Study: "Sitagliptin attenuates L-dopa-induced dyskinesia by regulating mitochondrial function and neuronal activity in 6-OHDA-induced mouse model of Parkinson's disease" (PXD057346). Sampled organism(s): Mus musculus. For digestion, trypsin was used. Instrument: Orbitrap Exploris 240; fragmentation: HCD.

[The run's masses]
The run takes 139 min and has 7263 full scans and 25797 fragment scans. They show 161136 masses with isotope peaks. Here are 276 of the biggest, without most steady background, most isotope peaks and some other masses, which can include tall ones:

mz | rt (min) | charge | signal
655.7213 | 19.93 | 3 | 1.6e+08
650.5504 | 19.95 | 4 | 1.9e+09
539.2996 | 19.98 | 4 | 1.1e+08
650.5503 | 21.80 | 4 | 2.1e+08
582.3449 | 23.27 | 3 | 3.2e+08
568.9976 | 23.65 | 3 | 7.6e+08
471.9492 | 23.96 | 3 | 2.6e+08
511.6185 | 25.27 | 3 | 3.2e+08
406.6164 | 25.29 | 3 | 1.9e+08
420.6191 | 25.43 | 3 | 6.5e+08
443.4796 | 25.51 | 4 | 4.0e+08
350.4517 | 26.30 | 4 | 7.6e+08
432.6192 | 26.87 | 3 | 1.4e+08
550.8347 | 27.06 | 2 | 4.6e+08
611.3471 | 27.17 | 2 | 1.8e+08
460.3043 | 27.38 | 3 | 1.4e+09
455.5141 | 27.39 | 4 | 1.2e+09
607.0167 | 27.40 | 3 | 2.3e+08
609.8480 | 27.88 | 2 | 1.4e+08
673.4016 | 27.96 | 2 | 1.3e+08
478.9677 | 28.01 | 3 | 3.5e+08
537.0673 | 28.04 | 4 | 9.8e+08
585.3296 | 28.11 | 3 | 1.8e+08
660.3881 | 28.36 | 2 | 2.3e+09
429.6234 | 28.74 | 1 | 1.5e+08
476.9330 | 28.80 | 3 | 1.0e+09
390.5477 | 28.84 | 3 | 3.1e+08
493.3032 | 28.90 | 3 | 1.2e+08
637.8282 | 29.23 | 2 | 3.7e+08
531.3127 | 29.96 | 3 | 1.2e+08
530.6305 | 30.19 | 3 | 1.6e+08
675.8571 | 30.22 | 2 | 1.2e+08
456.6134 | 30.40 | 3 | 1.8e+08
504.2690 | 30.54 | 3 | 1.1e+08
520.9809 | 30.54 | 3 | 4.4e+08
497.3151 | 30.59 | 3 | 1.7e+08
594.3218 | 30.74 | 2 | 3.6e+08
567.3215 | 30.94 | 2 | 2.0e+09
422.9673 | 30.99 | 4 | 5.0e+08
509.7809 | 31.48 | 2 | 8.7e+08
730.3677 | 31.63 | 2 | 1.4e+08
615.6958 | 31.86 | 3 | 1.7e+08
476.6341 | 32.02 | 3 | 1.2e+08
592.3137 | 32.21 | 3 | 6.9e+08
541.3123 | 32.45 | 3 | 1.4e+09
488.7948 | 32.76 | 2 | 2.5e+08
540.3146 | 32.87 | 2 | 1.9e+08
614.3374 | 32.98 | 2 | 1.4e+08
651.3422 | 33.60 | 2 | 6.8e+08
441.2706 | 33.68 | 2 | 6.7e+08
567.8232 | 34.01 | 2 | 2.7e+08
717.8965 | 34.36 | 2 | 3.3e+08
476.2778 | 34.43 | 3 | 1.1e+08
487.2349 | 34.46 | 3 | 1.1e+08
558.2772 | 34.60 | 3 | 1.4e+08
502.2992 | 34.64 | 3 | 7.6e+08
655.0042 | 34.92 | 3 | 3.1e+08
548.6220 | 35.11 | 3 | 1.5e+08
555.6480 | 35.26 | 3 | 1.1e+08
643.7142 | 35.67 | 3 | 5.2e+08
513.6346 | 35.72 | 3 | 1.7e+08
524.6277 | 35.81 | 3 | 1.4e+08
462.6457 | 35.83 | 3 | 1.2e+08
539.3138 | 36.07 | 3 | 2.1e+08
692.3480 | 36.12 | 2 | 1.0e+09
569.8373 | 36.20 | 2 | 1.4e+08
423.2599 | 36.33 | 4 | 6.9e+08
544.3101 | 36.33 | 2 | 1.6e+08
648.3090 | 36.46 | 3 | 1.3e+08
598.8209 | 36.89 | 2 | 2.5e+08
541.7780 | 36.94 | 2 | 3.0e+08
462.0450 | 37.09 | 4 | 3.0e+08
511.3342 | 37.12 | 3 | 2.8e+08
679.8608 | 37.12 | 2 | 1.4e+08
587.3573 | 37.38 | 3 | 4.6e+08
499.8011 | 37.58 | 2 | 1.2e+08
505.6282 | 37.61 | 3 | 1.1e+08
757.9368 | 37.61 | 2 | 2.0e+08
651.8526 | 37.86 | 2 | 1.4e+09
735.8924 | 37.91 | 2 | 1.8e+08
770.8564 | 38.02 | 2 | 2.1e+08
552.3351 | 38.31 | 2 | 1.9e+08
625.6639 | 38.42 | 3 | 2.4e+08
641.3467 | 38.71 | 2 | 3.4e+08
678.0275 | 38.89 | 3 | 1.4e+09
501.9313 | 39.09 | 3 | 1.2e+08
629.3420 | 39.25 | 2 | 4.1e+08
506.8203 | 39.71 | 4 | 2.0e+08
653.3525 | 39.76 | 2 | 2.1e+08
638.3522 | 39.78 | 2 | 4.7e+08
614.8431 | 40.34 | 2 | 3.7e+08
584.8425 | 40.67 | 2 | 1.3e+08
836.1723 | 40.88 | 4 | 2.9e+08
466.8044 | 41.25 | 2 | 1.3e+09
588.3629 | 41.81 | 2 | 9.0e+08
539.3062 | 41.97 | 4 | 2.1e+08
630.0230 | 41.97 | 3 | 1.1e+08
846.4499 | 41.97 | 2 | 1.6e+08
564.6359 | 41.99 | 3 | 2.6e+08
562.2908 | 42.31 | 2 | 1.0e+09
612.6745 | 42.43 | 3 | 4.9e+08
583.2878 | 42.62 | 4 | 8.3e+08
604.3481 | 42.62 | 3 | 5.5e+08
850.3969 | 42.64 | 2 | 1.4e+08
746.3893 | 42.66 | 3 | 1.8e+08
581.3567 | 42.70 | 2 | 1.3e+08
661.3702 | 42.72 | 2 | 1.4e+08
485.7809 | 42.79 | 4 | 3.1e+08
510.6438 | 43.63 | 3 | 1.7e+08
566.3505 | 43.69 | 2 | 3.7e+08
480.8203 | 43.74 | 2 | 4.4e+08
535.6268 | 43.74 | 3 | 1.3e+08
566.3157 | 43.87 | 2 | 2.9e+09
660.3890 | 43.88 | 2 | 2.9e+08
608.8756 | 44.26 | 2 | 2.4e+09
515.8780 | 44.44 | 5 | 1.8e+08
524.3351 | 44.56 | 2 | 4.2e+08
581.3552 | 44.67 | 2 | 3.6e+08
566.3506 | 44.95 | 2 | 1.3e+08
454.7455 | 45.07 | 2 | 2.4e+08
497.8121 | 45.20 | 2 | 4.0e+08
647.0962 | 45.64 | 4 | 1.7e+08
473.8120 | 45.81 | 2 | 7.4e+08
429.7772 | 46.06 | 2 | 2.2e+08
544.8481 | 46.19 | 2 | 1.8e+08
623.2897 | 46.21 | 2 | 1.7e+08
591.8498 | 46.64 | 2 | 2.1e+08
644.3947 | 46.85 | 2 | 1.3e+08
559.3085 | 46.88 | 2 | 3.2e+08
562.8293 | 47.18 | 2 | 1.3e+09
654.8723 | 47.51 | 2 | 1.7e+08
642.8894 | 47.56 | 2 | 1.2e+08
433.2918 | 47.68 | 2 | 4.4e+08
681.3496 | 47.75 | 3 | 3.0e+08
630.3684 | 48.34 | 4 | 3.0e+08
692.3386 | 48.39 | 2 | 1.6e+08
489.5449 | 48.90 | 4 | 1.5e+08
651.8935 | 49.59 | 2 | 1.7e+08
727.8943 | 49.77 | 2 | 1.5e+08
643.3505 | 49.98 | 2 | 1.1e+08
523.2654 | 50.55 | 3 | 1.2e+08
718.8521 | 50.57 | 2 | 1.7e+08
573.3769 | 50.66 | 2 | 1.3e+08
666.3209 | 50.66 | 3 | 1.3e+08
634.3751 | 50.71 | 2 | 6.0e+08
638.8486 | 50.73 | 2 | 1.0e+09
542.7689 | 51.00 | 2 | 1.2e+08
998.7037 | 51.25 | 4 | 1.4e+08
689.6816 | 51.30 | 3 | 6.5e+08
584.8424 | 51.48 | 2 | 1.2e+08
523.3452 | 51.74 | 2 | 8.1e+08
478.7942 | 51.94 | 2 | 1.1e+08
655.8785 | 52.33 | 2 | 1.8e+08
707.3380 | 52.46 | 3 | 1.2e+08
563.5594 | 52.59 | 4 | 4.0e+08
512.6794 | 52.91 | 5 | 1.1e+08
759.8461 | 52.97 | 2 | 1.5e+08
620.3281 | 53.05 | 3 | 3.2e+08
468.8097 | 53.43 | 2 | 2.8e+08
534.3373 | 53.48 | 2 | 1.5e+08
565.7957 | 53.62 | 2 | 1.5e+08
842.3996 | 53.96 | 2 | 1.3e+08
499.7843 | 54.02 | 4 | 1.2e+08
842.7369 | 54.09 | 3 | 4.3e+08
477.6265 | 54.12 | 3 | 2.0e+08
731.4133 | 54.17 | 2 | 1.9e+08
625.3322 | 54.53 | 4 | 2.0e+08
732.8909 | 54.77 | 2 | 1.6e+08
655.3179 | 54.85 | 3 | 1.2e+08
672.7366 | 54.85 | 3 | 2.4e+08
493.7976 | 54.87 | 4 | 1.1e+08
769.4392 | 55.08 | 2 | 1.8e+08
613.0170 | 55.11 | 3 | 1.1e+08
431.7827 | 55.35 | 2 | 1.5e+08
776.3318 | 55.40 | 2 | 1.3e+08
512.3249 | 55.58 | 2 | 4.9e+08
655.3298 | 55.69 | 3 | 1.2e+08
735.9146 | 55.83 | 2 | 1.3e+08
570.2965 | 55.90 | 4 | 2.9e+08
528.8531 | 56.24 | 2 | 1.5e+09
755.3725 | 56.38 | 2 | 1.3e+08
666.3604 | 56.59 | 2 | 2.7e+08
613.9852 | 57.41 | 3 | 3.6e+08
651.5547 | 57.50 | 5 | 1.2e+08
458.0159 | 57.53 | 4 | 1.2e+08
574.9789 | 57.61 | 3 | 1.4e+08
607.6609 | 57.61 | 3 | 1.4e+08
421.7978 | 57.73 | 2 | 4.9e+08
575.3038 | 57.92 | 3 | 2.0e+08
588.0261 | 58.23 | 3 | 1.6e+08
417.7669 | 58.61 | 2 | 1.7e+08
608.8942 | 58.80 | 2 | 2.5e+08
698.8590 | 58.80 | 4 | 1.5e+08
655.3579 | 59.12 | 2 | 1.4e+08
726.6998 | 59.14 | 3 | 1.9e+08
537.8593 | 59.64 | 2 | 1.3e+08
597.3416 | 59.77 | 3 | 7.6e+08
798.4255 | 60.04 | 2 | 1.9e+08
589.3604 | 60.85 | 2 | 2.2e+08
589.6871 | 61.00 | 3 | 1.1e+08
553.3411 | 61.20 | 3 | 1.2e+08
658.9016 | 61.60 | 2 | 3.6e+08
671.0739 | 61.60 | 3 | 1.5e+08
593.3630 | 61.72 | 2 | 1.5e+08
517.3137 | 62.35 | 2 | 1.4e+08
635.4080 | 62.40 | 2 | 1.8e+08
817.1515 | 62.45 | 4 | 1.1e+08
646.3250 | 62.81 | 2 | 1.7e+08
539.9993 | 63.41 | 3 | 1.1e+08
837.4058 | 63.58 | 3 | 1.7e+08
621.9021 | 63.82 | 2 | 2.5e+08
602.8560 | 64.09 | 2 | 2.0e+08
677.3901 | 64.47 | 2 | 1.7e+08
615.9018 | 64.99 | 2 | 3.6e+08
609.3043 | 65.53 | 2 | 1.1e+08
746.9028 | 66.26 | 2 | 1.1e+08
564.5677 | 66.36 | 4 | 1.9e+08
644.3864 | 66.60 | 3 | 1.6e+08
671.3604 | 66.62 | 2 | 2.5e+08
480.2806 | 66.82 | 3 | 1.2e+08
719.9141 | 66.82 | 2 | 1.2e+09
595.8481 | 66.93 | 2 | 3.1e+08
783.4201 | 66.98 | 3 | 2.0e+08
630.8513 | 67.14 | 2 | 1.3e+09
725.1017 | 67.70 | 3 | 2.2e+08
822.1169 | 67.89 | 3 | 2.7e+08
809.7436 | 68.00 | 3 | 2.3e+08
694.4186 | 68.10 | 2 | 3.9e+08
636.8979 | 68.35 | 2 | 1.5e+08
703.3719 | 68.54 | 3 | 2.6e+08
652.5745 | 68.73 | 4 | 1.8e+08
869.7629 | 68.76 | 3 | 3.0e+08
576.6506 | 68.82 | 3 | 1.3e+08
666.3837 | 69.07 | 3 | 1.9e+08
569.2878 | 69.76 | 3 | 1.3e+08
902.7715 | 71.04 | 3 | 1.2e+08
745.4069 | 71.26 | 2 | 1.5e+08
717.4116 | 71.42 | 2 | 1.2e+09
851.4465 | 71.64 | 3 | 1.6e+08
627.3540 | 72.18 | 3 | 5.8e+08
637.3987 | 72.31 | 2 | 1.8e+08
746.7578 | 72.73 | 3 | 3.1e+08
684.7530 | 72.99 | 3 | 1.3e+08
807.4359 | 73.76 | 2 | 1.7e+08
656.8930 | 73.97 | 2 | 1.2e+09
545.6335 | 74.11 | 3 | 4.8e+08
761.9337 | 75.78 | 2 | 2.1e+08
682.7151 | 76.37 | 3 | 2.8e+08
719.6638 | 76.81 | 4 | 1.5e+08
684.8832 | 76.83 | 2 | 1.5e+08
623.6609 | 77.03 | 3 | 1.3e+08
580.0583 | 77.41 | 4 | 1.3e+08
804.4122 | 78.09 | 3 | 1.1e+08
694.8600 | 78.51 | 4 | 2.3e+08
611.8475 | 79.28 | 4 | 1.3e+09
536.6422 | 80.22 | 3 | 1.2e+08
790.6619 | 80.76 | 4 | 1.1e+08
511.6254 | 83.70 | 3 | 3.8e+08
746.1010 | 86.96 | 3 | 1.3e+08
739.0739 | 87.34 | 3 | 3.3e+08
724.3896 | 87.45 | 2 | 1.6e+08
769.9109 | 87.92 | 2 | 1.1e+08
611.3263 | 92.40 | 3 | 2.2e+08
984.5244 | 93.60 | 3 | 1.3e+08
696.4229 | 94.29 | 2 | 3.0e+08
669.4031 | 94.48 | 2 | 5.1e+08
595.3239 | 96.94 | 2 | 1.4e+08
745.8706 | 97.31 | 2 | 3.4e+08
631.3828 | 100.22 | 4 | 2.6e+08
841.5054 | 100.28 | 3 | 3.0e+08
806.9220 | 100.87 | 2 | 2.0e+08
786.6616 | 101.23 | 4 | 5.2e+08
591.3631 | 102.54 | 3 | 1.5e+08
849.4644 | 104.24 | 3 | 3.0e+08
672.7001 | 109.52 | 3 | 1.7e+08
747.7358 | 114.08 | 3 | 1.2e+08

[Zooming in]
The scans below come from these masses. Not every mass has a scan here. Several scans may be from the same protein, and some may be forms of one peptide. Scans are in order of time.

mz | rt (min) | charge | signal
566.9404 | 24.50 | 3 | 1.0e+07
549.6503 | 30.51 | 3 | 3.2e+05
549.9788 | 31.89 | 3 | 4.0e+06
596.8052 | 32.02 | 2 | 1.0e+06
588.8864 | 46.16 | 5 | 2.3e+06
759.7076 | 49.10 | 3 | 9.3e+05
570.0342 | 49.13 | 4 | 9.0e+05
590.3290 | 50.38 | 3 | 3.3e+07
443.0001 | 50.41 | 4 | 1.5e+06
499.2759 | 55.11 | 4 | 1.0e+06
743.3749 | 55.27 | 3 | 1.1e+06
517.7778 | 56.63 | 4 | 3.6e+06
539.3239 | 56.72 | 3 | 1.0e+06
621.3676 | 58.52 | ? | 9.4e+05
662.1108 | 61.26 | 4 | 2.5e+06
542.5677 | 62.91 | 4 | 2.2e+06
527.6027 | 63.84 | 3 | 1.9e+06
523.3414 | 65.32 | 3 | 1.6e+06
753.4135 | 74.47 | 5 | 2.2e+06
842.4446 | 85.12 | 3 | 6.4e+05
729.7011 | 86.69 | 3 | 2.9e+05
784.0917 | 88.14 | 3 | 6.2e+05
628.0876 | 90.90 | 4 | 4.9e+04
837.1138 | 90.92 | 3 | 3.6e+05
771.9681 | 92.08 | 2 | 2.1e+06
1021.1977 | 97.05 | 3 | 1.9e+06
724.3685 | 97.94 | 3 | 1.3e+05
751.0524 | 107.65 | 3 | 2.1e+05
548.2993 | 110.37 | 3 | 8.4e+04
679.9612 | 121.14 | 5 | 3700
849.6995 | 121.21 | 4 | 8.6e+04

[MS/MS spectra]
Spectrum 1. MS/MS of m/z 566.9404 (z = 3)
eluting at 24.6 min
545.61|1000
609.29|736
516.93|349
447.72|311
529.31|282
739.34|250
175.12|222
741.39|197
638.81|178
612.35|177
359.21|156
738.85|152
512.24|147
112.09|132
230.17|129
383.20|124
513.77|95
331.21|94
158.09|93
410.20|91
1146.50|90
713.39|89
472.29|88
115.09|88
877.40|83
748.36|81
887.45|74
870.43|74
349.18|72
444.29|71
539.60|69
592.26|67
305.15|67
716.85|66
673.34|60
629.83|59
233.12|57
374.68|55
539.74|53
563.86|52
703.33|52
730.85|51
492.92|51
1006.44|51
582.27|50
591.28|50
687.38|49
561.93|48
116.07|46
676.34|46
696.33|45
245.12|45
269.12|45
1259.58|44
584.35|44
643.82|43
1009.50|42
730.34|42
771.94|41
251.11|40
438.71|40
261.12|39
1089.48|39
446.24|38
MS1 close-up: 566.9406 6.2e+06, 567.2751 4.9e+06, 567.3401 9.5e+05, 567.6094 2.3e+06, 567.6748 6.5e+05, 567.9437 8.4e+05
Possible identities:
  (+229.16)-ELGM(+15.99)EERPYSSR: 0.99
Fragment annotation:
112.09 → imm(R-NH3)
158.09 → y1-NH3
175.12 → y1
230.17 → tag ion
233.12 → int(PY-CO)
245.12 → y2-NH3
261.12 → int(PY)
305.15 → y5^2
331.21 → a1
349.18 → y3
359.21 → b1
374.68 → y6-NH3^2
383.20 → y6^2
438.71 → y7-H2O^2
444.29 → a2
447.72 → y7^2
472.29 → b2
512.24 → y4
529.31 → b3
545.61 → precursor-CH4SO^3
591.28 → y5-H2O
592.26 → y5-NH3
609.29 → y5
612.35 → b4-CH4SO
676.34 → b4
741.39 → b5-CH4SO
748.36 → y6-NH3
870.43 → b6-CH4SO
877.40 → y7-NH3
1006.44 → y8-NH3

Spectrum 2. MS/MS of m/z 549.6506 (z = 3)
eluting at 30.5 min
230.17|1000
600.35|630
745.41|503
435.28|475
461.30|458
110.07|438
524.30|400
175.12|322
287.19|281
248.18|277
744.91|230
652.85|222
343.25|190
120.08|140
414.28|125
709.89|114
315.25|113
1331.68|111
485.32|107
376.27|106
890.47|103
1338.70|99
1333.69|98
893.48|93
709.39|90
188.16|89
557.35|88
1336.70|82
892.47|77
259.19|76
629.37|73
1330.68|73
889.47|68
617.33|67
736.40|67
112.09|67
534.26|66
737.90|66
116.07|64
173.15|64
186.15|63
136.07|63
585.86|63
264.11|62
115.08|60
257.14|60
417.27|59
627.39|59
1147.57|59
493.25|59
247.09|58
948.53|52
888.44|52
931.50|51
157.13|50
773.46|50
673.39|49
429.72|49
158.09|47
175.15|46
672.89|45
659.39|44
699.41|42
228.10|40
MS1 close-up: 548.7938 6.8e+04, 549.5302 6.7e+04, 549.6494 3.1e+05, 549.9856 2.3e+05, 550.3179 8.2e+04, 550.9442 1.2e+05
Possible identities:
  (+229.16)-LAADVGK(+229.16)GSSQR: 0.99
Fragment annotation:
112.09 → imm(R-NH3)
158.09 → y1-NH3
175.12 → y1
230.17 → tag ion
315.25 → a1
343.25 → b1
414.28 → b2
485.32 → b3
524.30 → y8^2
534.26 → y5
557.35 → b7^2
585.86 → b8^2
600.35 → b4
617.33 → y10^2
629.37 → b9^2
652.85 → y11^2
672.89 → b10^2
673.39 → b10^2 isotope
699.41 → b5
931.50 → y7-NH3
948.53 → y7

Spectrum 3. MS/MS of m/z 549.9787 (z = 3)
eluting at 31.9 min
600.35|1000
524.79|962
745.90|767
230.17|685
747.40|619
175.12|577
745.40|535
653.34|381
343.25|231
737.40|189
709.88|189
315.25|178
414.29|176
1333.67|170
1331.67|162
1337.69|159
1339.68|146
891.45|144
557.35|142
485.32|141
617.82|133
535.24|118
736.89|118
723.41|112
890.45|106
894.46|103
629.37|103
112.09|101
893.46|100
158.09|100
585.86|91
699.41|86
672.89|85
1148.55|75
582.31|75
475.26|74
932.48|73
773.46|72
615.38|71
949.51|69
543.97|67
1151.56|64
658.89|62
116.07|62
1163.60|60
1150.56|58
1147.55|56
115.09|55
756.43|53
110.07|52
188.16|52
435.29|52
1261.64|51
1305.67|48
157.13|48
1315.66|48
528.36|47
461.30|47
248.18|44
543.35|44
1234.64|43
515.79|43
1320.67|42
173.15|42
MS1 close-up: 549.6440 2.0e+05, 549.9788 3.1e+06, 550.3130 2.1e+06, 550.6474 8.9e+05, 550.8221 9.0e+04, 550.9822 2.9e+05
Against scan 2, this peptide measures about 0.98 Da heavier. Shared peaks include that scan's b3, b4, b5, b7^2, b8^2, b9^2, b10^2 and y1. Moved by the same mass, divided by the ion's charge: that scan's y5 to 535.24, y7 to 949.51, y8^2 to 524.79, y10^2 to 617.82, y11^2 to 653.34.
Possible identities:
  (+229.16)-LAADVGK(+229.16)GSSQ(+0.98)R: 0.99
Fragment annotation:
112.09 → imm(R-NH3)
158.09 → y1-NH3
175.12 → y1
230.17 → tag ion
315.25 → a1
343.25 → b1
414.29 → b2
475.26 → y7^2
485.32 → b3
515.79 → y8-H2O^2
524.79 → y8^2
535.24 → y5
543.97 → precursor-H2O^3
557.35 → b7^2
582.31 → y9^2
585.86 → b8^2
600.35 → b4
617.82 → y10^2
629.37 → b9^2
653.34 → y11^2
672.89 → b10^2
699.41 → b5
756.43 → b6
932.48 → y7-NH3
949.51 → y7
1163.60 → y9
1234.64 → y10
1305.67 → y11

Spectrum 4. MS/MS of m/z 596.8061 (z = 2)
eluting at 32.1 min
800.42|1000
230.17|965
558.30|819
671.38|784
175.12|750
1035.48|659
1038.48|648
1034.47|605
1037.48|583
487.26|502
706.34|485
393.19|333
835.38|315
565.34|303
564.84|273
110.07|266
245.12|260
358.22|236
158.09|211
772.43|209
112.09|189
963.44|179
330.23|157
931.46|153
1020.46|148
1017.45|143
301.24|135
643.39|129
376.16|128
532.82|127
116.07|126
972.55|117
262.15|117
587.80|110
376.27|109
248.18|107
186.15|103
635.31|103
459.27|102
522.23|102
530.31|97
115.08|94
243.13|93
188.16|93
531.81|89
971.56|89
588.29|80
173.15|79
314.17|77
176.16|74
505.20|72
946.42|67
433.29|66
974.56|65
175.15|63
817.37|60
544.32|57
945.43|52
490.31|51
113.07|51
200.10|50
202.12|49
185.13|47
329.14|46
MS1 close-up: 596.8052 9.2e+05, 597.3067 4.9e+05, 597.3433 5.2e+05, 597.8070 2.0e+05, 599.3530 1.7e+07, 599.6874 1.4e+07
Possible identities:
  (+229.16)-QEALEMSR: 0.99
Fragment annotation:
112.09 → imm(R-NH3)
158.09 → y1-NH3
175.12 → y1
185.13 → int(AL)
230.17 → tag ion
243.13 → int(LE)
245.12 → y2-NH3
262.15 → y2
314.17 → int(EAL)
330.23 → a1
358.22 → b1
376.16 → y3-NH3
393.19 → y3
459.27 → a2
487.26 → b2
505.20 → y4-NH3
522.23 → y4
530.31 → a3
558.30 → b3
587.80 → precursor-H2O^2
588.29 → precursor-NH3^2
635.31 → y5
643.39 → a4
671.38 → b4
706.34 → y6
772.43 → a5
800.42 → b5
817.37 → y7-H2O
835.38 → y7
931.46 → b6

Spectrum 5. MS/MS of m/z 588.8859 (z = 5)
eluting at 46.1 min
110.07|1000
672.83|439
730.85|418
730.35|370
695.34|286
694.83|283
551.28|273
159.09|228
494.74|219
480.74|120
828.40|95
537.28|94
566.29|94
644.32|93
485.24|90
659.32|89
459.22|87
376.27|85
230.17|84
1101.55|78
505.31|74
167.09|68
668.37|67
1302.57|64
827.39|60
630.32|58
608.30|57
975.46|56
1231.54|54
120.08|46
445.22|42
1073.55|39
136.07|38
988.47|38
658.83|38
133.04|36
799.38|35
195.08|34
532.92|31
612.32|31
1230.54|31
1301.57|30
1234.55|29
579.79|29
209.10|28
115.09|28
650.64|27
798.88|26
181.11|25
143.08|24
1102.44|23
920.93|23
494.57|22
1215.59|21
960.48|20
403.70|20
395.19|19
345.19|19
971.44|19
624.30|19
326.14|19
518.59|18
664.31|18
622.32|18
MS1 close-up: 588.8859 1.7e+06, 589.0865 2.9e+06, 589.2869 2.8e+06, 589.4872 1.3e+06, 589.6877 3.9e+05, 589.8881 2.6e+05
Possible identities:
  (+229.16)-DRQC(+57.02)QALWGHAAADRFC(+57.02)YEK(+229.16): 0.99
Fragment annotation:
110.07 → imm(H)
115.09 → int(AA-CO)
120.08 → imm(F)
133.04 → imm(C(cam))
136.07 → imm(Y)
143.08 → int(AA)
159.09 → imm(W)
167.09 → int(GH-CO)
181.11 → int(HA-CO)
195.08 → int(GH)
209.10 → int(HA)
230.17 → tag ion
345.19 → b1
376.27 → y1
395.19 → b4^2
459.22 → b5^2
494.57 → b10^3
494.74 → b6^2
505.31 → y2
532.92 → y11^3
551.28 → b7^2
566.29 → y6^2
612.32 → b3-NH3
644.32 → b8^2
659.32 → y8^2
664.31 → b9-NH3^2
668.37 → y3
672.83 → b9^2
694.83 → y9^2
695.34 → y9^2 isotope
730.35 → y10^2
730.85 → y10^2 isotope
798.88 → y11^2
799.38 → y11^2 isotope
827.39 → y12^2
828.40 → y4
960.48 → a6
971.44 → b6-NH3
975.46 → y5
988.47 → b6
1073.55 → a7
1101.55 → b7

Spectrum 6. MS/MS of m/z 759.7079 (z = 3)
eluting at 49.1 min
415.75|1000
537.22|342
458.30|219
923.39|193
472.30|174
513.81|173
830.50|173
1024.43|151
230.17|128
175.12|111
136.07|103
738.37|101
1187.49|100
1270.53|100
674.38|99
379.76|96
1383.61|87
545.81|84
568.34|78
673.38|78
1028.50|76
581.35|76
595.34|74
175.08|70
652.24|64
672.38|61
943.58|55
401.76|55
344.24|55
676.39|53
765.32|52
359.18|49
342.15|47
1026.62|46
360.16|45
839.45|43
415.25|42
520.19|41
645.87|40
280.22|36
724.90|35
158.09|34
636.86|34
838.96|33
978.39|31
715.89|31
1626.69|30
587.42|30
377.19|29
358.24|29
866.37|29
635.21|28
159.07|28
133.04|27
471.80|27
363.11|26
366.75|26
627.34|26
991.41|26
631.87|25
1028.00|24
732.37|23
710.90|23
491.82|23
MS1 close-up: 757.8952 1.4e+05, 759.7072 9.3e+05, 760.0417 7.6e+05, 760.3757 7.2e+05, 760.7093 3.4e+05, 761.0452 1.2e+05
Possible identities:
  (+229.16)-K(+229.16)GADIM(+15.99)YTGTLDC(+57.02)W(+15.99)R: 0.90
Fragment annotation:
133.04 → imm(C(cam))
136.07 → imm(Y)
158.09 → y1-NH3
159.07 → int(TG)
175.12 → y1
230.17 → tag ion
358.24 → b3^2
359.18 → y2-H2O
360.16 → y2-NH3
363.11 → int(C(+57.02)W(+15.99))
377.19 → y2
415.75 → b4^2
472.30 → b5^2
520.19 → y3-NH3
537.22 → y3
545.81 → b6^2
587.42 → b1
627.34 → b7^2
635.21 → y4-NH3
652.24 → y4
738.37 → precursor-CH4SO^3
765.32 → y5
830.50 → b4
866.37 → y6
923.39 → y7
943.58 → b5
1024.43 → y8
1026.62 → b6-CH4SO
1187.49 → y9
1270.53 → y10-CH4SO
1383.61 → y11-CH4SO
1626.69 → y14-CH4SO

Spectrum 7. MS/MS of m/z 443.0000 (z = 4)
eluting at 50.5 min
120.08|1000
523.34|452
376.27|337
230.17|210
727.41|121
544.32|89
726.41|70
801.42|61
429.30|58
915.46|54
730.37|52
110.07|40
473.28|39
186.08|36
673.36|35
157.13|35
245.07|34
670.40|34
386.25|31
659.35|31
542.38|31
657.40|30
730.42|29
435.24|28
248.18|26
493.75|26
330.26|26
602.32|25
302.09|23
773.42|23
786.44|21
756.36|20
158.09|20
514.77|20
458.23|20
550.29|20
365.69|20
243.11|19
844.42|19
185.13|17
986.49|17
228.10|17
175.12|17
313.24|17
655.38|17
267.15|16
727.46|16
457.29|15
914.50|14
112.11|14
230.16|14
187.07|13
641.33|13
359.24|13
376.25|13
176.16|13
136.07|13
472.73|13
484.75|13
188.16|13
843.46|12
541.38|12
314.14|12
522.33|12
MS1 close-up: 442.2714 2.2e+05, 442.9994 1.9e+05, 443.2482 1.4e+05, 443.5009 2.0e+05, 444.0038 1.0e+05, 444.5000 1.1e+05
Possible identities:
  IAK(+229.16)DEGANAFFK(+229.16): 0.99
Fragment annotation:
120.08 → imm(F)
157.13 → a2
158.09 → int(AN-CO)
185.13 → b2
186.08 → int(AN)
187.07 → int(EG)
230.17 → tag ion
243.11 → int(GAN)
245.07 → int(DE)
302.09 → int(DEG)
314.14 → int(GANA)
359.24 → y1-NH3
376.27 → y1
429.30 → int(AK(+229.16))
473.28 → int(K(+229.16)D)
514.77 → b8^2
523.34 → y2
542.38 → b3
544.32 → int(AK(+229.16)D)
550.29 → b9^2
602.32 → int(K(+229.16)DE)
657.40 → b4
659.35 → int(K(+229.16)DEG)
670.40 → y3
673.36 → int(AK(+229.16)DE)
786.44 → b5
843.46 → b6
914.50 → b7

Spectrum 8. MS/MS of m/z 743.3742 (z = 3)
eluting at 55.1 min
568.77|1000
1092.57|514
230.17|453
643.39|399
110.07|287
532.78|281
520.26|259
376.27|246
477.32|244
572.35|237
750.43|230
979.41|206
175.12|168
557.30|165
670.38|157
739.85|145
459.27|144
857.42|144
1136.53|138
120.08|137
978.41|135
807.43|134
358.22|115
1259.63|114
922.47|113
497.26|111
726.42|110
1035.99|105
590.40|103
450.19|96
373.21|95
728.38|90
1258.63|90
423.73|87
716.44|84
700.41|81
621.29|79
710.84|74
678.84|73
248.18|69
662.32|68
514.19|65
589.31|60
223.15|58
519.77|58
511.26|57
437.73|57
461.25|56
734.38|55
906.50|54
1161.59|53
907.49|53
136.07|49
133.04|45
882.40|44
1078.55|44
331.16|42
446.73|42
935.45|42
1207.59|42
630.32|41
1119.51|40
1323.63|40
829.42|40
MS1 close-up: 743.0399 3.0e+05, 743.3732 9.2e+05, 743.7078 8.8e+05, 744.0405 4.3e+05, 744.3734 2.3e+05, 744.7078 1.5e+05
Possible identities:
  (+229.16)-GSSQREFN(+0.98)GLGDC(+57.02)LTK(+229.16): 0.99
Fragment annotation:
120.08 → imm(F)
133.04 → imm(C(cam))
230.17 → tag ion
373.21 → b5^2
376.27 → y1
437.73 → b6^2
461.25 → b3
477.32 → y2
511.26 → b7^2
568.77 → b8^2
589.31 → b4
590.40 → y3
728.38 → b5-NH3
739.85 → b12^2
750.43 → y4
857.42 → b6-NH3
922.47 → y6
1092.57 → y8
1119.51 → b8-NH3
1136.53 → b8
1207.59 → y9

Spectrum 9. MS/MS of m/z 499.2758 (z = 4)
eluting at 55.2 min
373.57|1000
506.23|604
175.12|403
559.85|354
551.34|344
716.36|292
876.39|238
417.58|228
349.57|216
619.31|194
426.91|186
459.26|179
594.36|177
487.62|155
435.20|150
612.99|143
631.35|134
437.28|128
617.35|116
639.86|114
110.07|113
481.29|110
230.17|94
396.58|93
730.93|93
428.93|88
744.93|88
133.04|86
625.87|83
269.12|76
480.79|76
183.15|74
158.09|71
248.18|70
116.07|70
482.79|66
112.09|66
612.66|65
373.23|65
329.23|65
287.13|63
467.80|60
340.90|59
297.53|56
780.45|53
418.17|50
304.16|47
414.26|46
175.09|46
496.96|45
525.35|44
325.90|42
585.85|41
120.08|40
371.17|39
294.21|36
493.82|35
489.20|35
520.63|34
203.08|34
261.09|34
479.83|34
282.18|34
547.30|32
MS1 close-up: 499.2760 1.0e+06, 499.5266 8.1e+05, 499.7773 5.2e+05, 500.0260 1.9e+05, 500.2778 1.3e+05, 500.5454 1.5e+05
Possible identities:
  (+229.16)-K(+229.16)FRLDC(+57.02)PLAMER: 0.99
Fragment annotation:
112.09 → imm(R-NH3)
120.08 → imm(F)
133.04 → imm(C(cam))
158.09 → y1-NH3
175.09 → int(AM-CO)
175.12 → y1
203.08 → int(AM)
230.17 → tag ion
261.09 → int(ME)
282.18 → int(PLA)
287.13 → y2-NH3
294.21 → b1^2
297.53 → b3^3
304.16 → y2
371.17 → int(C(+57.02)PL)
373.57 → b5^3
418.17 → y3-NH3
426.91 → b6^3
435.20 → y3
437.28 → b3-NH3^2
459.26 → b7^3
489.20 → y4-NH3
493.82 → b4-NH3^2
496.96 → b8^3
506.23 → y4
520.63 → b9^3
551.34 → b5-NH3^2
559.85 → b5^2
619.31 → y5
631.35 → b6-NH3^2
639.86 → b6^2
716.36 → y6
744.93 → b8^2
780.45 → b9^2
876.39 → y7

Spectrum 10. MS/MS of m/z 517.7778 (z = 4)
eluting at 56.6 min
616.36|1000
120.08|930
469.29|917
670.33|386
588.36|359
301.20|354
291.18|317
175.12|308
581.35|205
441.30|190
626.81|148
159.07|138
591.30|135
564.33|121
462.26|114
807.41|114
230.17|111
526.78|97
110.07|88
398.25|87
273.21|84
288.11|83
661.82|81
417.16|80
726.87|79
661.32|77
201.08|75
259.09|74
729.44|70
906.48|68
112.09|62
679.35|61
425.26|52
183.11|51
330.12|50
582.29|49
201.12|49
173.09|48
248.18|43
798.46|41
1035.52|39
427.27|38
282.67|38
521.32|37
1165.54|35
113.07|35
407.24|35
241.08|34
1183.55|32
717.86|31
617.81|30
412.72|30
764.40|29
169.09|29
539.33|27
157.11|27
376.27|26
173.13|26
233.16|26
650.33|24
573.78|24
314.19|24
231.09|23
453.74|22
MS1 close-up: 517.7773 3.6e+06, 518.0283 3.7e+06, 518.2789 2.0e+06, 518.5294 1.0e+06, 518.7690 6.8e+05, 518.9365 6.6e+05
Possible identities: not identified

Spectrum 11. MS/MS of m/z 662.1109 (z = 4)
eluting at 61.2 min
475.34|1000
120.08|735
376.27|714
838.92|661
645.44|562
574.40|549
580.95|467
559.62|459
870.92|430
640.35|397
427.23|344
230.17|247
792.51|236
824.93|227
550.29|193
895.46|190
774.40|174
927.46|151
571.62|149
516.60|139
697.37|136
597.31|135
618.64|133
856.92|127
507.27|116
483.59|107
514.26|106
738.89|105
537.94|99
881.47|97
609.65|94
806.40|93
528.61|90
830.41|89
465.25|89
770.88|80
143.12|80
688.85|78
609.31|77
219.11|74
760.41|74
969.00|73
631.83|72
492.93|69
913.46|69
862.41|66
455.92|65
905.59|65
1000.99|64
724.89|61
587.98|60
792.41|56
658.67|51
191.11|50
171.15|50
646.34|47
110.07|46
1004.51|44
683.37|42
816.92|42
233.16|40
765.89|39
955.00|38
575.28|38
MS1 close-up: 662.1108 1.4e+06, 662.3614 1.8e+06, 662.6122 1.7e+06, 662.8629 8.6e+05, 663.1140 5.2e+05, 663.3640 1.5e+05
Possible identities:
  (+229.16)-EREK(+229.16)YDNM(+15.99)AELFAVVK(+229.16): 0.99
Fragment annotation:
120.08 → imm(F)
191.11 → int(FA-CO)
219.11 → int(FA)
230.17 → tag ion
376.27 → y1
427.23 → b6^3
465.25 → b7^3
475.34 → y2
514.26 → b8^3
537.94 → b9^3
574.40 → y3
580.95 → b10^3
618.64 → b11^3
631.83 → b6-NH3^2
640.35 → b6^2
645.44 → y4
688.85 → b7-NH3^2
697.37 → b7^2
770.88 → b8^2
792.51 → y5
806.40 → b9^2
862.41 → b10-NH3^2
870.92 → b10^2
905.59 → y6
927.46 → b11^2
1000.99 → b12^2

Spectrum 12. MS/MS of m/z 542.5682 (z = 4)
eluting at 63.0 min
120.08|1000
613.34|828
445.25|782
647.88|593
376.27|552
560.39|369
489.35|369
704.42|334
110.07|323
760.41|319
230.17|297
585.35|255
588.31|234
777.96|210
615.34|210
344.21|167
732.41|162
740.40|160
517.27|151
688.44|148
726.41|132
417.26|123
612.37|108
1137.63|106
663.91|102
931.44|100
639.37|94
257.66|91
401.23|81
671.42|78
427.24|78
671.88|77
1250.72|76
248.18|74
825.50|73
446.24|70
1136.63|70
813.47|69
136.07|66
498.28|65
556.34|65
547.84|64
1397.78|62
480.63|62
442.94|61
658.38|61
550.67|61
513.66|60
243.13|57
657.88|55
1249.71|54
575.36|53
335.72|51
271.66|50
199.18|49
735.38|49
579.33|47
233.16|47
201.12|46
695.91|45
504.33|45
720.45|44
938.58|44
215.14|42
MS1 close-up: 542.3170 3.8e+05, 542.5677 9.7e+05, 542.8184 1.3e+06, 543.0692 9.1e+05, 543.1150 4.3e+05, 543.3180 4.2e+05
Possible identities:
  (+229.16)-NTPAFLAERLHQALK(+229.16): 0.99
Fragment annotation:
110.07 → imm(H)
120.08 → imm(F)
230.17 → tag ion
344.21 → b1
376.27 → y1
417.26 → a2
427.24 → b2-H2O
445.25 → b2
489.35 → y2
547.84 → y7^2
560.39 → y3
585.35 → a4
612.37 → y8^2
613.34 → b4
615.34 → b9^2
639.37 → y9-NH3^2
647.88 → y9^2
671.42 → y4-NH3
671.88 → b10^2
688.44 → y4
695.91 → y10-NH3^2
704.42 → y10^2
732.41 → a5
740.40 → b11^2
760.41 → b5
777.96 → y11^2
813.47 → y12^2
825.50 → y5
938.58 → y6

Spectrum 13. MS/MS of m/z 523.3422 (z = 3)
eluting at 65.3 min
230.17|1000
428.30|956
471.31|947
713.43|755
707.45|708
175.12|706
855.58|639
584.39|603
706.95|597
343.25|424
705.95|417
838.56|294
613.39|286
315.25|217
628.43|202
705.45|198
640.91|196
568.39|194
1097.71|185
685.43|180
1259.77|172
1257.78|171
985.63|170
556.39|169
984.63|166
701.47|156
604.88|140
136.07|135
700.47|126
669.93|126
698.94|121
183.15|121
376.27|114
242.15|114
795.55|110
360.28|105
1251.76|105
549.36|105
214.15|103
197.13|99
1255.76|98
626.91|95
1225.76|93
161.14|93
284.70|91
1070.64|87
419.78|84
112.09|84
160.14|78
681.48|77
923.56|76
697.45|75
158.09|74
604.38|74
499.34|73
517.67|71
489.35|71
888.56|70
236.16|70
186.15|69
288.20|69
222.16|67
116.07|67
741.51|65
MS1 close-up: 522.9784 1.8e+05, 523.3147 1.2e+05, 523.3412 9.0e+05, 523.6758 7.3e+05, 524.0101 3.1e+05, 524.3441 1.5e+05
Possible identities:
  (+229.16)-IQLEPLK(+229.16)LR: 0.99
Fragment annotation:
112.09 → imm(R-NH3)
158.09 → y1-NH3
175.12 → y1
214.15 → int(QL-CO)
230.17 → tag ion
242.15 → int(QL)
288.20 → y2
315.25 → a1
343.25 → b1
419.78 → y5-NH3^2
428.30 → y5^2
471.31 → b2
517.67 → precursor-NH3^3
549.36 → y7^2
556.39 → a3
568.39 → int(PLK(+229.16))
584.39 → b3
604.38 → y8-H2O^2
604.88 → y8-NH3^2
613.39 → y8^2
628.43 → y3-NH3
640.91 → b7^2
681.48 → int(PLK(+229.16)L)
685.43 → a4
697.45 → b8^2
713.43 → b4
741.51 → y4-NH3
838.56 → y5-NH3
855.58 → y5
923.56 → b6
984.63 → y6
985.63 → y6 isotope
1097.71 → y7
1225.76 → y8

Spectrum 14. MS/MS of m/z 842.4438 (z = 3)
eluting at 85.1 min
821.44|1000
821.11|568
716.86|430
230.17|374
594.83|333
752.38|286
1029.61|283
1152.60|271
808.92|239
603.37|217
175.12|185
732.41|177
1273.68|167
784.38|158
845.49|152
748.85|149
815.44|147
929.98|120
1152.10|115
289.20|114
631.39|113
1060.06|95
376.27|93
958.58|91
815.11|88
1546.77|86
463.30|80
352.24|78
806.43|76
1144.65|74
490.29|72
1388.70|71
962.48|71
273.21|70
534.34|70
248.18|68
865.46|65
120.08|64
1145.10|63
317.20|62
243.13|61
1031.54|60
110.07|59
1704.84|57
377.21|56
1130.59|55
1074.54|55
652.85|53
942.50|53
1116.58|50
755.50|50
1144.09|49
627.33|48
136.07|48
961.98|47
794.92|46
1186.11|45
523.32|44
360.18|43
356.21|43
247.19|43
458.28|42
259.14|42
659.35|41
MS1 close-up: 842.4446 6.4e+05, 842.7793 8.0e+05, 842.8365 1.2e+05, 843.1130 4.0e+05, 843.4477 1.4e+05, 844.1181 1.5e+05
Possible identities:
  (+229.16)-SM(+15.99)K(+229.16)GTGTDEDALIEILTTR: 0.99
Fragment annotation:
175.12 → y1
230.17 → tag ion
259.14 → y2-NH3
289.20 → a1
317.20 → b1
356.21 → int(LIE)
360.18 → y3-NH3
377.21 → y3
490.29 → y4
603.37 → y5
732.41 → y6
748.85 → b10^2
784.38 → b11^2
821.11 → precursor-CH4SO^3
821.44 → precursor-CH4SO^3 isotope
845.49 → y7
958.58 → y8
961.98 → b14^2
962.48 → b14^2 isotope
1029.61 → y9
1031.54 → y17^2
1116.58 → b17-H2O^2
1144.65 → y10
1273.68 → y11
1388.70 → y12
1546.77 → y14
1704.84 → y16

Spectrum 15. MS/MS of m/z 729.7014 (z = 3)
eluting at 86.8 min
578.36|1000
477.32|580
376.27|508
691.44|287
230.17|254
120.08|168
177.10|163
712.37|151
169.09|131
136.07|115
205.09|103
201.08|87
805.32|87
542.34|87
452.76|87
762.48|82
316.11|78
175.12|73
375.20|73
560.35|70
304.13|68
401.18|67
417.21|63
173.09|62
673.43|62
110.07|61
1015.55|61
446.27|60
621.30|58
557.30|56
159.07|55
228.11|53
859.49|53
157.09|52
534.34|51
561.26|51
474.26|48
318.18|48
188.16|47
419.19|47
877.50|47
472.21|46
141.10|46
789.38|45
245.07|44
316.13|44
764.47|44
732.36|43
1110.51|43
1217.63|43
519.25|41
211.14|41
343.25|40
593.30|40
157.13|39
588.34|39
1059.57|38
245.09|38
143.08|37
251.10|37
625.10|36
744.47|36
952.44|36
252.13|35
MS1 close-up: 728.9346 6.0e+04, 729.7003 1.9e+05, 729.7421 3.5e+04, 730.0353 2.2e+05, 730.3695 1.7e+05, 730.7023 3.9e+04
Possible identities:
  GFLGVM(+15.99)PAYSAAEDALTTK(+229.16): 0.99
Fragment annotation:
120.08 → imm(F)
136.07 → imm(Y)
141.10 → int(PA-CO)
143.08 → int(AA)
157.09 → int(GV)
159.07 → int(SA)
169.09 → int(PA)
173.09 → int(AE-CO)
177.10 → a2
201.08 → int(AE)
205.09 → b2
230.17 → tag ion
245.07 → int(ED)
245.09 → int(M(+15.99)P)
251.10 → int(YS)
304.13 → int(GVM(+15.99))
316.11 → int(AED)
316.13 → int(M(+15.99)PA)
318.18 → b3
375.20 → b4
376.27 → y1
401.18 → int(GVM(+15.99)P)
417.21 → int(LGVM(+15.99))
419.19 → int(PAYS)
446.27 → a5
474.26 → b5
477.32 → y2
557.30 → b6-CH4SO
560.35 → y3-H2O
561.26 → int(PAYSAA)
578.36 → y3
593.30 → a6
621.30 → b6
673.43 → y4-H2O
691.44 → y4
744.47 → y5-H2O
762.48 → y5
789.38 → b8
859.49 → y6-H2O
877.50 → y6
952.44 → b9
1059.57 → y8-H2O
1110.51 → b11
1217.63 → y10-H2O

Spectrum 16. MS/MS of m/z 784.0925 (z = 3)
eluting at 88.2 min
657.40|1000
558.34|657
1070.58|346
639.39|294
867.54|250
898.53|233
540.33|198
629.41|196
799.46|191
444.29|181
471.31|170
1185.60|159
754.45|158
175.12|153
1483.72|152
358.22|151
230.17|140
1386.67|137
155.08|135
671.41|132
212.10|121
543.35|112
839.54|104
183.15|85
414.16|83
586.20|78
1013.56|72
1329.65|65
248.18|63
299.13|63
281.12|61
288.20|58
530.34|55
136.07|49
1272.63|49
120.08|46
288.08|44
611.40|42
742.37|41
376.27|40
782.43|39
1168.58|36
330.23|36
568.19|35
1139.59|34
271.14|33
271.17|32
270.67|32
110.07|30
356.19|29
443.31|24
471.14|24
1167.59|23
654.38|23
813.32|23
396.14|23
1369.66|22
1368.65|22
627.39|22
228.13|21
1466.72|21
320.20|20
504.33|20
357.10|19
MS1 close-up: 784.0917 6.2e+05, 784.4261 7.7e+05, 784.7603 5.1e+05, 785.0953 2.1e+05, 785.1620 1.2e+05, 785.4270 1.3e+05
Possible identities:
  (+229.16)-QLSVPIPGGSN(+0.98)GDVQQVGVIR: 0.99
Fragment annotation:
155.08 → int(PG)
175.12 → y1
212.10 → int(PGG)
228.13 → int(VQ)
230.17 → tag ion
271.17 → y2-NH3
288.08 → int(N(+0.98)GD)
288.20 → y2
299.13 → int(PGGS)
330.23 → a1
356.19 → int(VQQ)
358.22 → b1
414.16 → int(PGGSN(+0.98))
443.31 → a2
444.29 → y4
471.31 → b2
530.34 → a3
540.33 → b3-H2O
543.35 → y5
558.34 → b3
629.41 → a4
639.39 → b4-H2O
654.38 → y6-NH3
657.40 → b4
671.41 → y6
742.37 → y15^2
754.45 → b5
782.43 → y7-NH3
799.46 → y7
839.54 → a6
867.54 → b6
898.53 → y8
1013.56 → y9
1070.58 → y10
1167.59 → y11-H2O
1168.58 → y11-NH3
1185.60 → y11
1272.63 → y12
1329.65 → y13
1368.65 → y14-H2O
1369.66 → y14-NH3
1386.67 → y14
1483.72 → y15

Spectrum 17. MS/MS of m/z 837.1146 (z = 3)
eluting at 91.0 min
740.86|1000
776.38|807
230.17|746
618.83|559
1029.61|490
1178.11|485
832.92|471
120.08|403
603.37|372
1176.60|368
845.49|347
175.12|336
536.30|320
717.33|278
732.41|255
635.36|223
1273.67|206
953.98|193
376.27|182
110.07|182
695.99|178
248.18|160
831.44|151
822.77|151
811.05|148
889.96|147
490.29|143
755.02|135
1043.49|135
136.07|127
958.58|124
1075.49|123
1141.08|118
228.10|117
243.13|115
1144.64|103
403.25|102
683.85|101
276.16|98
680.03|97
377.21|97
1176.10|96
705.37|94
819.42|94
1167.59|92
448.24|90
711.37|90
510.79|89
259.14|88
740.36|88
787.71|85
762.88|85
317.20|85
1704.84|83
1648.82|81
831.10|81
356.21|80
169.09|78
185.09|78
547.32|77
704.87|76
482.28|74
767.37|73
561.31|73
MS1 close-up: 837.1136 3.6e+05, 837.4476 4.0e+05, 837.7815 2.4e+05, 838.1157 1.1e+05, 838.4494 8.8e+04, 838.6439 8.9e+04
Relative to scan 14, this peptide measures about 15.99 Da lighter. Shared peaks include scan 14's y5, y6, y7, y8, y9, y10, y11 and y16. Shifted by that mass, divided by the ion's charge: scan 14's b10^2 to 740.86, b11^2 to 776.38, b14^2 to 953.98.
Possible identities:
  (+229.16)-SMK(+229.16)GTGTDEDALIEILTTR: 0.99
Fragment annotation:
175.12 → y1
230.17 → tag ion
243.13 → int(IE)
259.14 → y2-NH3
276.16 → y2
317.20 → b1
356.21 → int(LIE)
377.21 → y3
403.25 → b3^2
448.24 → b2
482.28 → b5^2
490.29 → y4
510.79 → b6^2
561.31 → b7^2
603.37 → y5
618.83 → b8^2
732.41 → y6
740.86 → b10^2
767.37 → b11-H2O^2
776.38 → b11^2
831.10 → precursor-H2O^3
831.44 → precursor-NH3^3
832.92 → b12^2
845.49 → y7
953.98 → b14^2
958.58 → y8
1029.61 → y9
1144.64 → y10
1273.67 → y11
1704.84 → y16

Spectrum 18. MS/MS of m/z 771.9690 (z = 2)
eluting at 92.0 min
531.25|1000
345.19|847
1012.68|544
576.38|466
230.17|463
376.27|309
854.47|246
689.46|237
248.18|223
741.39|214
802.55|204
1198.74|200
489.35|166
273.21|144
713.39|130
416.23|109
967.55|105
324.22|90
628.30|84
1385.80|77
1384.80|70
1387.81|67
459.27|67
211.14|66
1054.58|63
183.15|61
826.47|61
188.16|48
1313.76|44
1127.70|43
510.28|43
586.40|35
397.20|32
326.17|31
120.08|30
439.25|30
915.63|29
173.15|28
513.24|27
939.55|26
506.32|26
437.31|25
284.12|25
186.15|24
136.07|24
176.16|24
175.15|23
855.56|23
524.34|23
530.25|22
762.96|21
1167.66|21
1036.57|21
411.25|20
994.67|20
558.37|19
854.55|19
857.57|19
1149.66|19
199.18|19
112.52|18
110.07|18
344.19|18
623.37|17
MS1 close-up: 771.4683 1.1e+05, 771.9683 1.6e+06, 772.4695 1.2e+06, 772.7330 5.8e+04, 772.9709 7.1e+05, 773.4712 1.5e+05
Possible identities:
  (+229.16)-DIPADTVLLK(+229.16): 0.35
  another sequence or form: 0.65
Fragment annotation:
230.17 → tag ion
284.12 → int(PAD)
345.19 → b1
376.27 → y1
397.20 → int(IPAD)
489.35 → y2
713.39 → a5
741.39 → b5
762.96 → precursor-H2O^2
802.55 → y5
1036.57 → b8-H2O
1054.58 → b8
1149.66 → b9-H2O
1167.66 → b9
1198.74 → y9

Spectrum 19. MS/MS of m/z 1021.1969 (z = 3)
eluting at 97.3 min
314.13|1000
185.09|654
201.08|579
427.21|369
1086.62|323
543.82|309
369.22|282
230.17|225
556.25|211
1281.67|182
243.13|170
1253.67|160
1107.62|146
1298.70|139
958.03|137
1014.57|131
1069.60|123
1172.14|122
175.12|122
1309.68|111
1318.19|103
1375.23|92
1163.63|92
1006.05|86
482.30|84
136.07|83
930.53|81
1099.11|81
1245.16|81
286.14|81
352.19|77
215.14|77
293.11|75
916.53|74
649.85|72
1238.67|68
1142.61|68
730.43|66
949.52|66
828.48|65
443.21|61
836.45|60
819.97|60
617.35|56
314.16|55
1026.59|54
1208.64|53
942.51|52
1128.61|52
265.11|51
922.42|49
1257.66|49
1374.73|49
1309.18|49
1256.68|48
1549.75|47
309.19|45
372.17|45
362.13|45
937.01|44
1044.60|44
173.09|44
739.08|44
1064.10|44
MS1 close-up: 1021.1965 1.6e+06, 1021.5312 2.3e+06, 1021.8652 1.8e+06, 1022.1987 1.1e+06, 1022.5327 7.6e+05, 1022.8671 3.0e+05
Possible identities:
  (+42.01)-AAELEYESVLC(+57.02)VK(+229.16)PDVSVYRIPPR: 0.99
Fragment annotation:
136.07 → imm(Y)
173.09 → int(AE-CO)
175.12 → y1
185.09 → b2
201.08 → int(AE)
215.14 → int(EL-CO)
230.17 → tag ion
243.13 → int(EL)
265.11 → int(EY-CO)
286.14 → a3
293.11 → int(EY)
314.13 → b3
314.16 → int(AEL)
352.19 → y3-NH3
369.22 → y3
372.17 → int(ELE)
427.21 → b4
443.21 → int(AELE)
482.30 → y4
543.82 → y9^2
556.25 → b5
617.35 → int(C(+57.02)VK(+229.16))
649.85 → y11^2
730.43 → int(LC(+57.02)VK(+229.16))
819.97 → y12-NH3^2
828.48 → y12^2
949.52 → y14-NH3^2
958.03 → y14^2
1006.05 → y15-NH3^2
1014.57 → y15^2
1064.10 → y16^2
1069.60 → y9-NH3
1086.62 → y9
1099.11 → y17-NH3^2
1107.62 → y17^2
1163.63 → y18-NH3^2
1172.14 → y18^2
1245.16 → y19-NH3^2
1253.67 → y19^2
1281.67 → y11-NH3
1298.70 → y11
1309.18 → y20-H2O^2
1309.68 → y20-NH3^2
1318.19 → y20^2
1374.73 → y21^2
1375.23 → y21^2 isotope

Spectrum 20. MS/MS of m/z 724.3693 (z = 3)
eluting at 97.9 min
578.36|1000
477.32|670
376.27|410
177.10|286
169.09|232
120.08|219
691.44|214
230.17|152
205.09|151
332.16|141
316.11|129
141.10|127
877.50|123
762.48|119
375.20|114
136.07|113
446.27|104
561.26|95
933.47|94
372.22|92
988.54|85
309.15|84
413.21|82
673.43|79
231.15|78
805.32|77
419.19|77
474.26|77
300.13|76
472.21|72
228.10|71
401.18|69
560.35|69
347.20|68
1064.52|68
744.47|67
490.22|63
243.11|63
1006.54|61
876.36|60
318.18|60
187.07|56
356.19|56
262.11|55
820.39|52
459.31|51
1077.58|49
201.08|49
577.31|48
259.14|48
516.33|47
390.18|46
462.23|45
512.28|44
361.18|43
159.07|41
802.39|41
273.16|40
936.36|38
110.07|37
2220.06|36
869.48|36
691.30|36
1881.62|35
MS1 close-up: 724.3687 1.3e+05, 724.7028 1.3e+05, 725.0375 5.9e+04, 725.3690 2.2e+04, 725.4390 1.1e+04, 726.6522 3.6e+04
Compared with scan 15, this peptide measures about 16.00 Da lighter. The peaks in common include scan 15's b4, b5, y1, y2, y3, y4, y5 and y6.
Possible identities:
  GFLGVMPAYSAAEDALTTK(+229.16): 0.99
Fragment annotation:
120.08 → imm(F)
136.07 → imm(Y)
141.10 → int(PA-CO)
159.07 → int(SA)
169.09 → int(PA)
177.10 → a2
187.07 → int(DA)
201.08 → int(AE)
205.09 → b2
230.17 → tag ion
300.13 → int(MPA)
316.11 → int(AED)
318.18 → b3
332.16 → int(PAY)
347.20 → a4
375.20 → b4
376.27 → y1
419.19 → int(PAYS)
446.27 → a5
459.31 → y2-H2O
474.26 → b5
477.32 → y2
490.22 → int(PAYSA)
560.35 → y3-H2O
561.26 → int(PAYSAA)
578.36 → y3
673.43 → y4-H2O
691.44 → y4
744.47 → y5-H2O
762.48 → y5
877.50 → y6
988.54 → y7-H2O
1006.54 → y7
1077.58 → y8

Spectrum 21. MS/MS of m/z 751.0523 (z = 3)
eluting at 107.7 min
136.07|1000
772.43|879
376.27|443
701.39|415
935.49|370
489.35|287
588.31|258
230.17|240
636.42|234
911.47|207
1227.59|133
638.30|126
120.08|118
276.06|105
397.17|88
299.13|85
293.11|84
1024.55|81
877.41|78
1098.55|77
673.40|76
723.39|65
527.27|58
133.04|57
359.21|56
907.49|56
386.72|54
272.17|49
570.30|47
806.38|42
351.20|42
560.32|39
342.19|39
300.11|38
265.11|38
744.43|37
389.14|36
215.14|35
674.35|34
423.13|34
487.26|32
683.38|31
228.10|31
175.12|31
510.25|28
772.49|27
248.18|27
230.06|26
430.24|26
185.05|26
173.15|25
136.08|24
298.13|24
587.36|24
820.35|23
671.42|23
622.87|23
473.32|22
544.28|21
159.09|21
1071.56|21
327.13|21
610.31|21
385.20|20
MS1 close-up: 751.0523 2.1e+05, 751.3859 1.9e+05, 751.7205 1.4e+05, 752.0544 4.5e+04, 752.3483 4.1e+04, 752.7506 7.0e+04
Possible identities:
  (+229.16)-EAGTLAYYEIC(+57.02)DFLK(+229.16): 0.99
Fragment annotation:
120.08 → imm(F)
133.04 → imm(C(cam))
136.07 → imm(Y)
215.14 → int(TL)
230.17 → tag ion
265.11 → int(YE-CO)
276.06 → int(C(+57.02)D)
293.11 → int(YE)
299.13 → int(YY-CO)
327.13 → int(YY)
359.21 → b1
376.27 → y1
389.14 → int(IC(+57.02)D)
423.13 → int(C(+57.02)DF)
430.24 → b2
487.26 → b3
489.35 → y2
560.32 → a4
570.30 → b4-H2O
588.31 → b4
636.42 → y3
673.40 → a5
683.38 → b5-H2O
701.39 → b5
744.43 → a6
772.43 → b6
907.49 → a7
911.47 → y5
935.49 → b7
1024.55 → y6
1098.55 → b8
1227.59 → b9

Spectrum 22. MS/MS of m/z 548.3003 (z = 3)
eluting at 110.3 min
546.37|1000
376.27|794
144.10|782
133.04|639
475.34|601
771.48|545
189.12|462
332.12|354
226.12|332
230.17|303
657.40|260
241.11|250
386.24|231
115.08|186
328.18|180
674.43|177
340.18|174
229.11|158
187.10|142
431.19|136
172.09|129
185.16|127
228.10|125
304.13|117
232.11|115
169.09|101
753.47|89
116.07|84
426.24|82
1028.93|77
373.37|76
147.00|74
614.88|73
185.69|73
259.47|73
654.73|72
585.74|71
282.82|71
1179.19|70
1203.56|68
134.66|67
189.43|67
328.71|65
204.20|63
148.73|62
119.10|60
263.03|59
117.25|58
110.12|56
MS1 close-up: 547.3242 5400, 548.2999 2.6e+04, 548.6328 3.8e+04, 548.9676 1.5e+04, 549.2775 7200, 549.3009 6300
Possible identities: no confident match

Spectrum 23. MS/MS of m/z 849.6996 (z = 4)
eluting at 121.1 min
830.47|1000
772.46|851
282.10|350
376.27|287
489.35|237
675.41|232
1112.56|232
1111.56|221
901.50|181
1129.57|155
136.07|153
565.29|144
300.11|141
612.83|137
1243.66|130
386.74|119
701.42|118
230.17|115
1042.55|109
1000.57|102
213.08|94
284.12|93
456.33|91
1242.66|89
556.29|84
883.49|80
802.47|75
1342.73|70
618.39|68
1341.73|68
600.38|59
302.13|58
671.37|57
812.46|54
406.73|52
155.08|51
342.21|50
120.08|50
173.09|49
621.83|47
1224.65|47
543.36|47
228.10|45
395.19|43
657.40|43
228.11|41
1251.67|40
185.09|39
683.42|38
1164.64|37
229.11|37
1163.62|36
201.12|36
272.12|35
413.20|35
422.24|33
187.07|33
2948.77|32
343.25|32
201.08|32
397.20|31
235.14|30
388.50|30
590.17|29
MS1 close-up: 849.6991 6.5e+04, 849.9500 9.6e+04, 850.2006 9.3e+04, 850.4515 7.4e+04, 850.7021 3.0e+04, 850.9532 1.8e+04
Possible identities:
  (+229.16)-LISGTEPDSLVLGSVTAEFSYVEPGELK(+229.16): 0.99
Fragment annotation:
120.08 → imm(F)
136.07 → imm(Y)
155.08 → int(PG)
173.09 → int(TA)
185.09 → int(PD-CO)
187.07 → int(GE)
201.08 → int(AE)
201.12 → int(IS)
213.08 → int(PD)
229.11 → int(VE)
230.17 → tag ion
282.10 → int(PDS-H2O)
284.12 → int(EPG)
300.11 → int(PDS)
302.13 → int(TAE)
343.25 → b1
376.27 → y1
386.74 → y5^2
397.20 → int(PGEL)
413.20 → int(PDSL)
456.33 → b2
489.35 → y2
543.36 → b3
600.38 → b4
618.39 → y3
657.40 → y4-H2O
675.41 → y4
683.42 → b5-H2O
701.42 → b5
772.46 → y5
802.47 → a6
812.46 → b6-H2O
830.47 → b6
883.49 → y6-H2O
901.50 → y6
1000.57 → y7
1042.55 → b8
1111.56 → b9-H2O
1112.56 → b9-H2O isotope
1129.57 → b9
1163.62 → y8
1224.65 → b10-H2O
1242.66 → b10
1243.66 → b10 isotope
1341.73 → b11
1342.73 → b11 isotope

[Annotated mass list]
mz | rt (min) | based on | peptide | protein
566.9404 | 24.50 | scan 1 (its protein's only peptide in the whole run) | (+229.16)-ELGM(+15.99)EERPYSSR | Adprs (rests on one peptide)
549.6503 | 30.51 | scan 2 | (+229.16)-LAADVGK(+229.16)GSSQR | Slc25a4
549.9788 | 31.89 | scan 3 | (+229.16)-LAADVGK(+229.16)GSSQ(+0.98)R | Slc25a4
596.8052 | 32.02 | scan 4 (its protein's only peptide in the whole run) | (+229.16)-QEALEMSR | Clpb (rests on one peptide)
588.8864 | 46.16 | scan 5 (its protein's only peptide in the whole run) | (+229.16)-DRQC(+57.02)QALWGHAAADRFC(+57.02)YEK(+229.16) | Adam11 (rests on one peptide)
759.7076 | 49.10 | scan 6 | (+229.16)-K(+229.16)GADIM(+15.99)YTGTLDC(+57.02)W(+15.99)R | Slc25a4
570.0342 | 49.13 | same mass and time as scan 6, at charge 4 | (+229.16)-K(+229.16)GADIM(+15.99)YTGTLDC(+57.02)W(+15.99)R | Slc25a4
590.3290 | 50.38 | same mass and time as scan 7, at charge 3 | IAK(+229.16)DEGANAFFK(+229.16) | Slc25a4
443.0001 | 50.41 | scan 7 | IAK(+229.16)DEGANAFFK(+229.16) | Slc25a4
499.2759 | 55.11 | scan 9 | (+229.16)-K(+229.16)FRLDC(+57.02)PLAMER | Vps28
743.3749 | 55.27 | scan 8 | (+229.16)-GSSQREFN(+0.98)GLGDC(+57.02)LTK(+229.16) | Slc25a4
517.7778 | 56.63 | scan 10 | not assigned | -
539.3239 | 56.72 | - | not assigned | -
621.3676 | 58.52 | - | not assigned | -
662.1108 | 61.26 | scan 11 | (+229.16)-EREK(+229.16)YDNM(+15.99)AELFAVVK(+229.16) | Vps28
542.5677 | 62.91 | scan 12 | (+229.16)-NTPAFLAERLHQALK(+229.16) | Anxa3
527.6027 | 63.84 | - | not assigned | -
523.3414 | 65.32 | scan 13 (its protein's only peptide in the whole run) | (+229.16)-IQLEPLK(+229.16)LR | Dnajb5 (rests on one peptide)
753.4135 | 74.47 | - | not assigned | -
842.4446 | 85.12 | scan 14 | (+229.16)-SM(+15.99)K(+229.16)GTGTDEDALIEILTTR | Anxa3
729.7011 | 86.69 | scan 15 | GFLGVM(+15.99)PAYSAAEDALTTK(+229.16) | Crym
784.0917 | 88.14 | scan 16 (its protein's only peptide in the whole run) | (+229.16)-QLSVPIPGGSN(+0.98)GDVQQVGVIR | Trim33 (rests on one peptide)
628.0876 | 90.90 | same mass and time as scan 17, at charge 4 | (+229.16)-SMK(+229.16)GTGTDEDALIEILTTR | Anxa3
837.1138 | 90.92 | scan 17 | (+229.16)-SMK(+229.16)GTGTDEDALIEILTTR | Anxa3
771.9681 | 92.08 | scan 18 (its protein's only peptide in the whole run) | (+229.16)-DIPADTVLLK(+229.16) (only a guess) | Lrrc3, if the peptide is right (rests on one peptide)
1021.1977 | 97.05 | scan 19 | (+42.01)-AAELEYESVLC(+57.02)VK(+229.16)PDVSVYRIPPR | Necap1
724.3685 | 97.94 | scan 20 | GFLGVMPAYSAAEDALTTK(+229.16) | Crym
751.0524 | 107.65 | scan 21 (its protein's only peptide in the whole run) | (+229.16)-EAGTLAYYEIC(+57.02)DFLK(+229.16) | Chi3l1 (rests on one peptide)
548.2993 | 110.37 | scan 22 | not assigned | -
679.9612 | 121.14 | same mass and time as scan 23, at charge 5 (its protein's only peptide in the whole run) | (+229.16)-LISGTEPDSLVLGSVTAEFSYVEPGELK(+229.16) | C2cd2 (rests on one peptide)
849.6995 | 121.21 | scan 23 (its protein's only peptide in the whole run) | (+229.16)-LISGTEPDSLVLGSVTAEFSYVEPGELK(+229.16) | C2cd2 (rests on one peptide)

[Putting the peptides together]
- Scans 2, 3, 6, 7 and 8: 4 peptides of ADP/ATP translocase 1 (Slc25a4, P48962). These scans cover residues 141-163, 245-259 and 261-272 of its 298 residues.
- Scans 9 and 11: 2 peptides of Vacuolar protein sorting-associated protein 28 homolog (Vps28, Q9D1C8). These scans cover residues 32-47 and 98-109 of its 221 residues.
- Scans 12, 14 and 17: 2 peptides of Annexin A3 (Anxa3, O35639). These scans cover residues 102-120 and 249-263 of its 323 residues.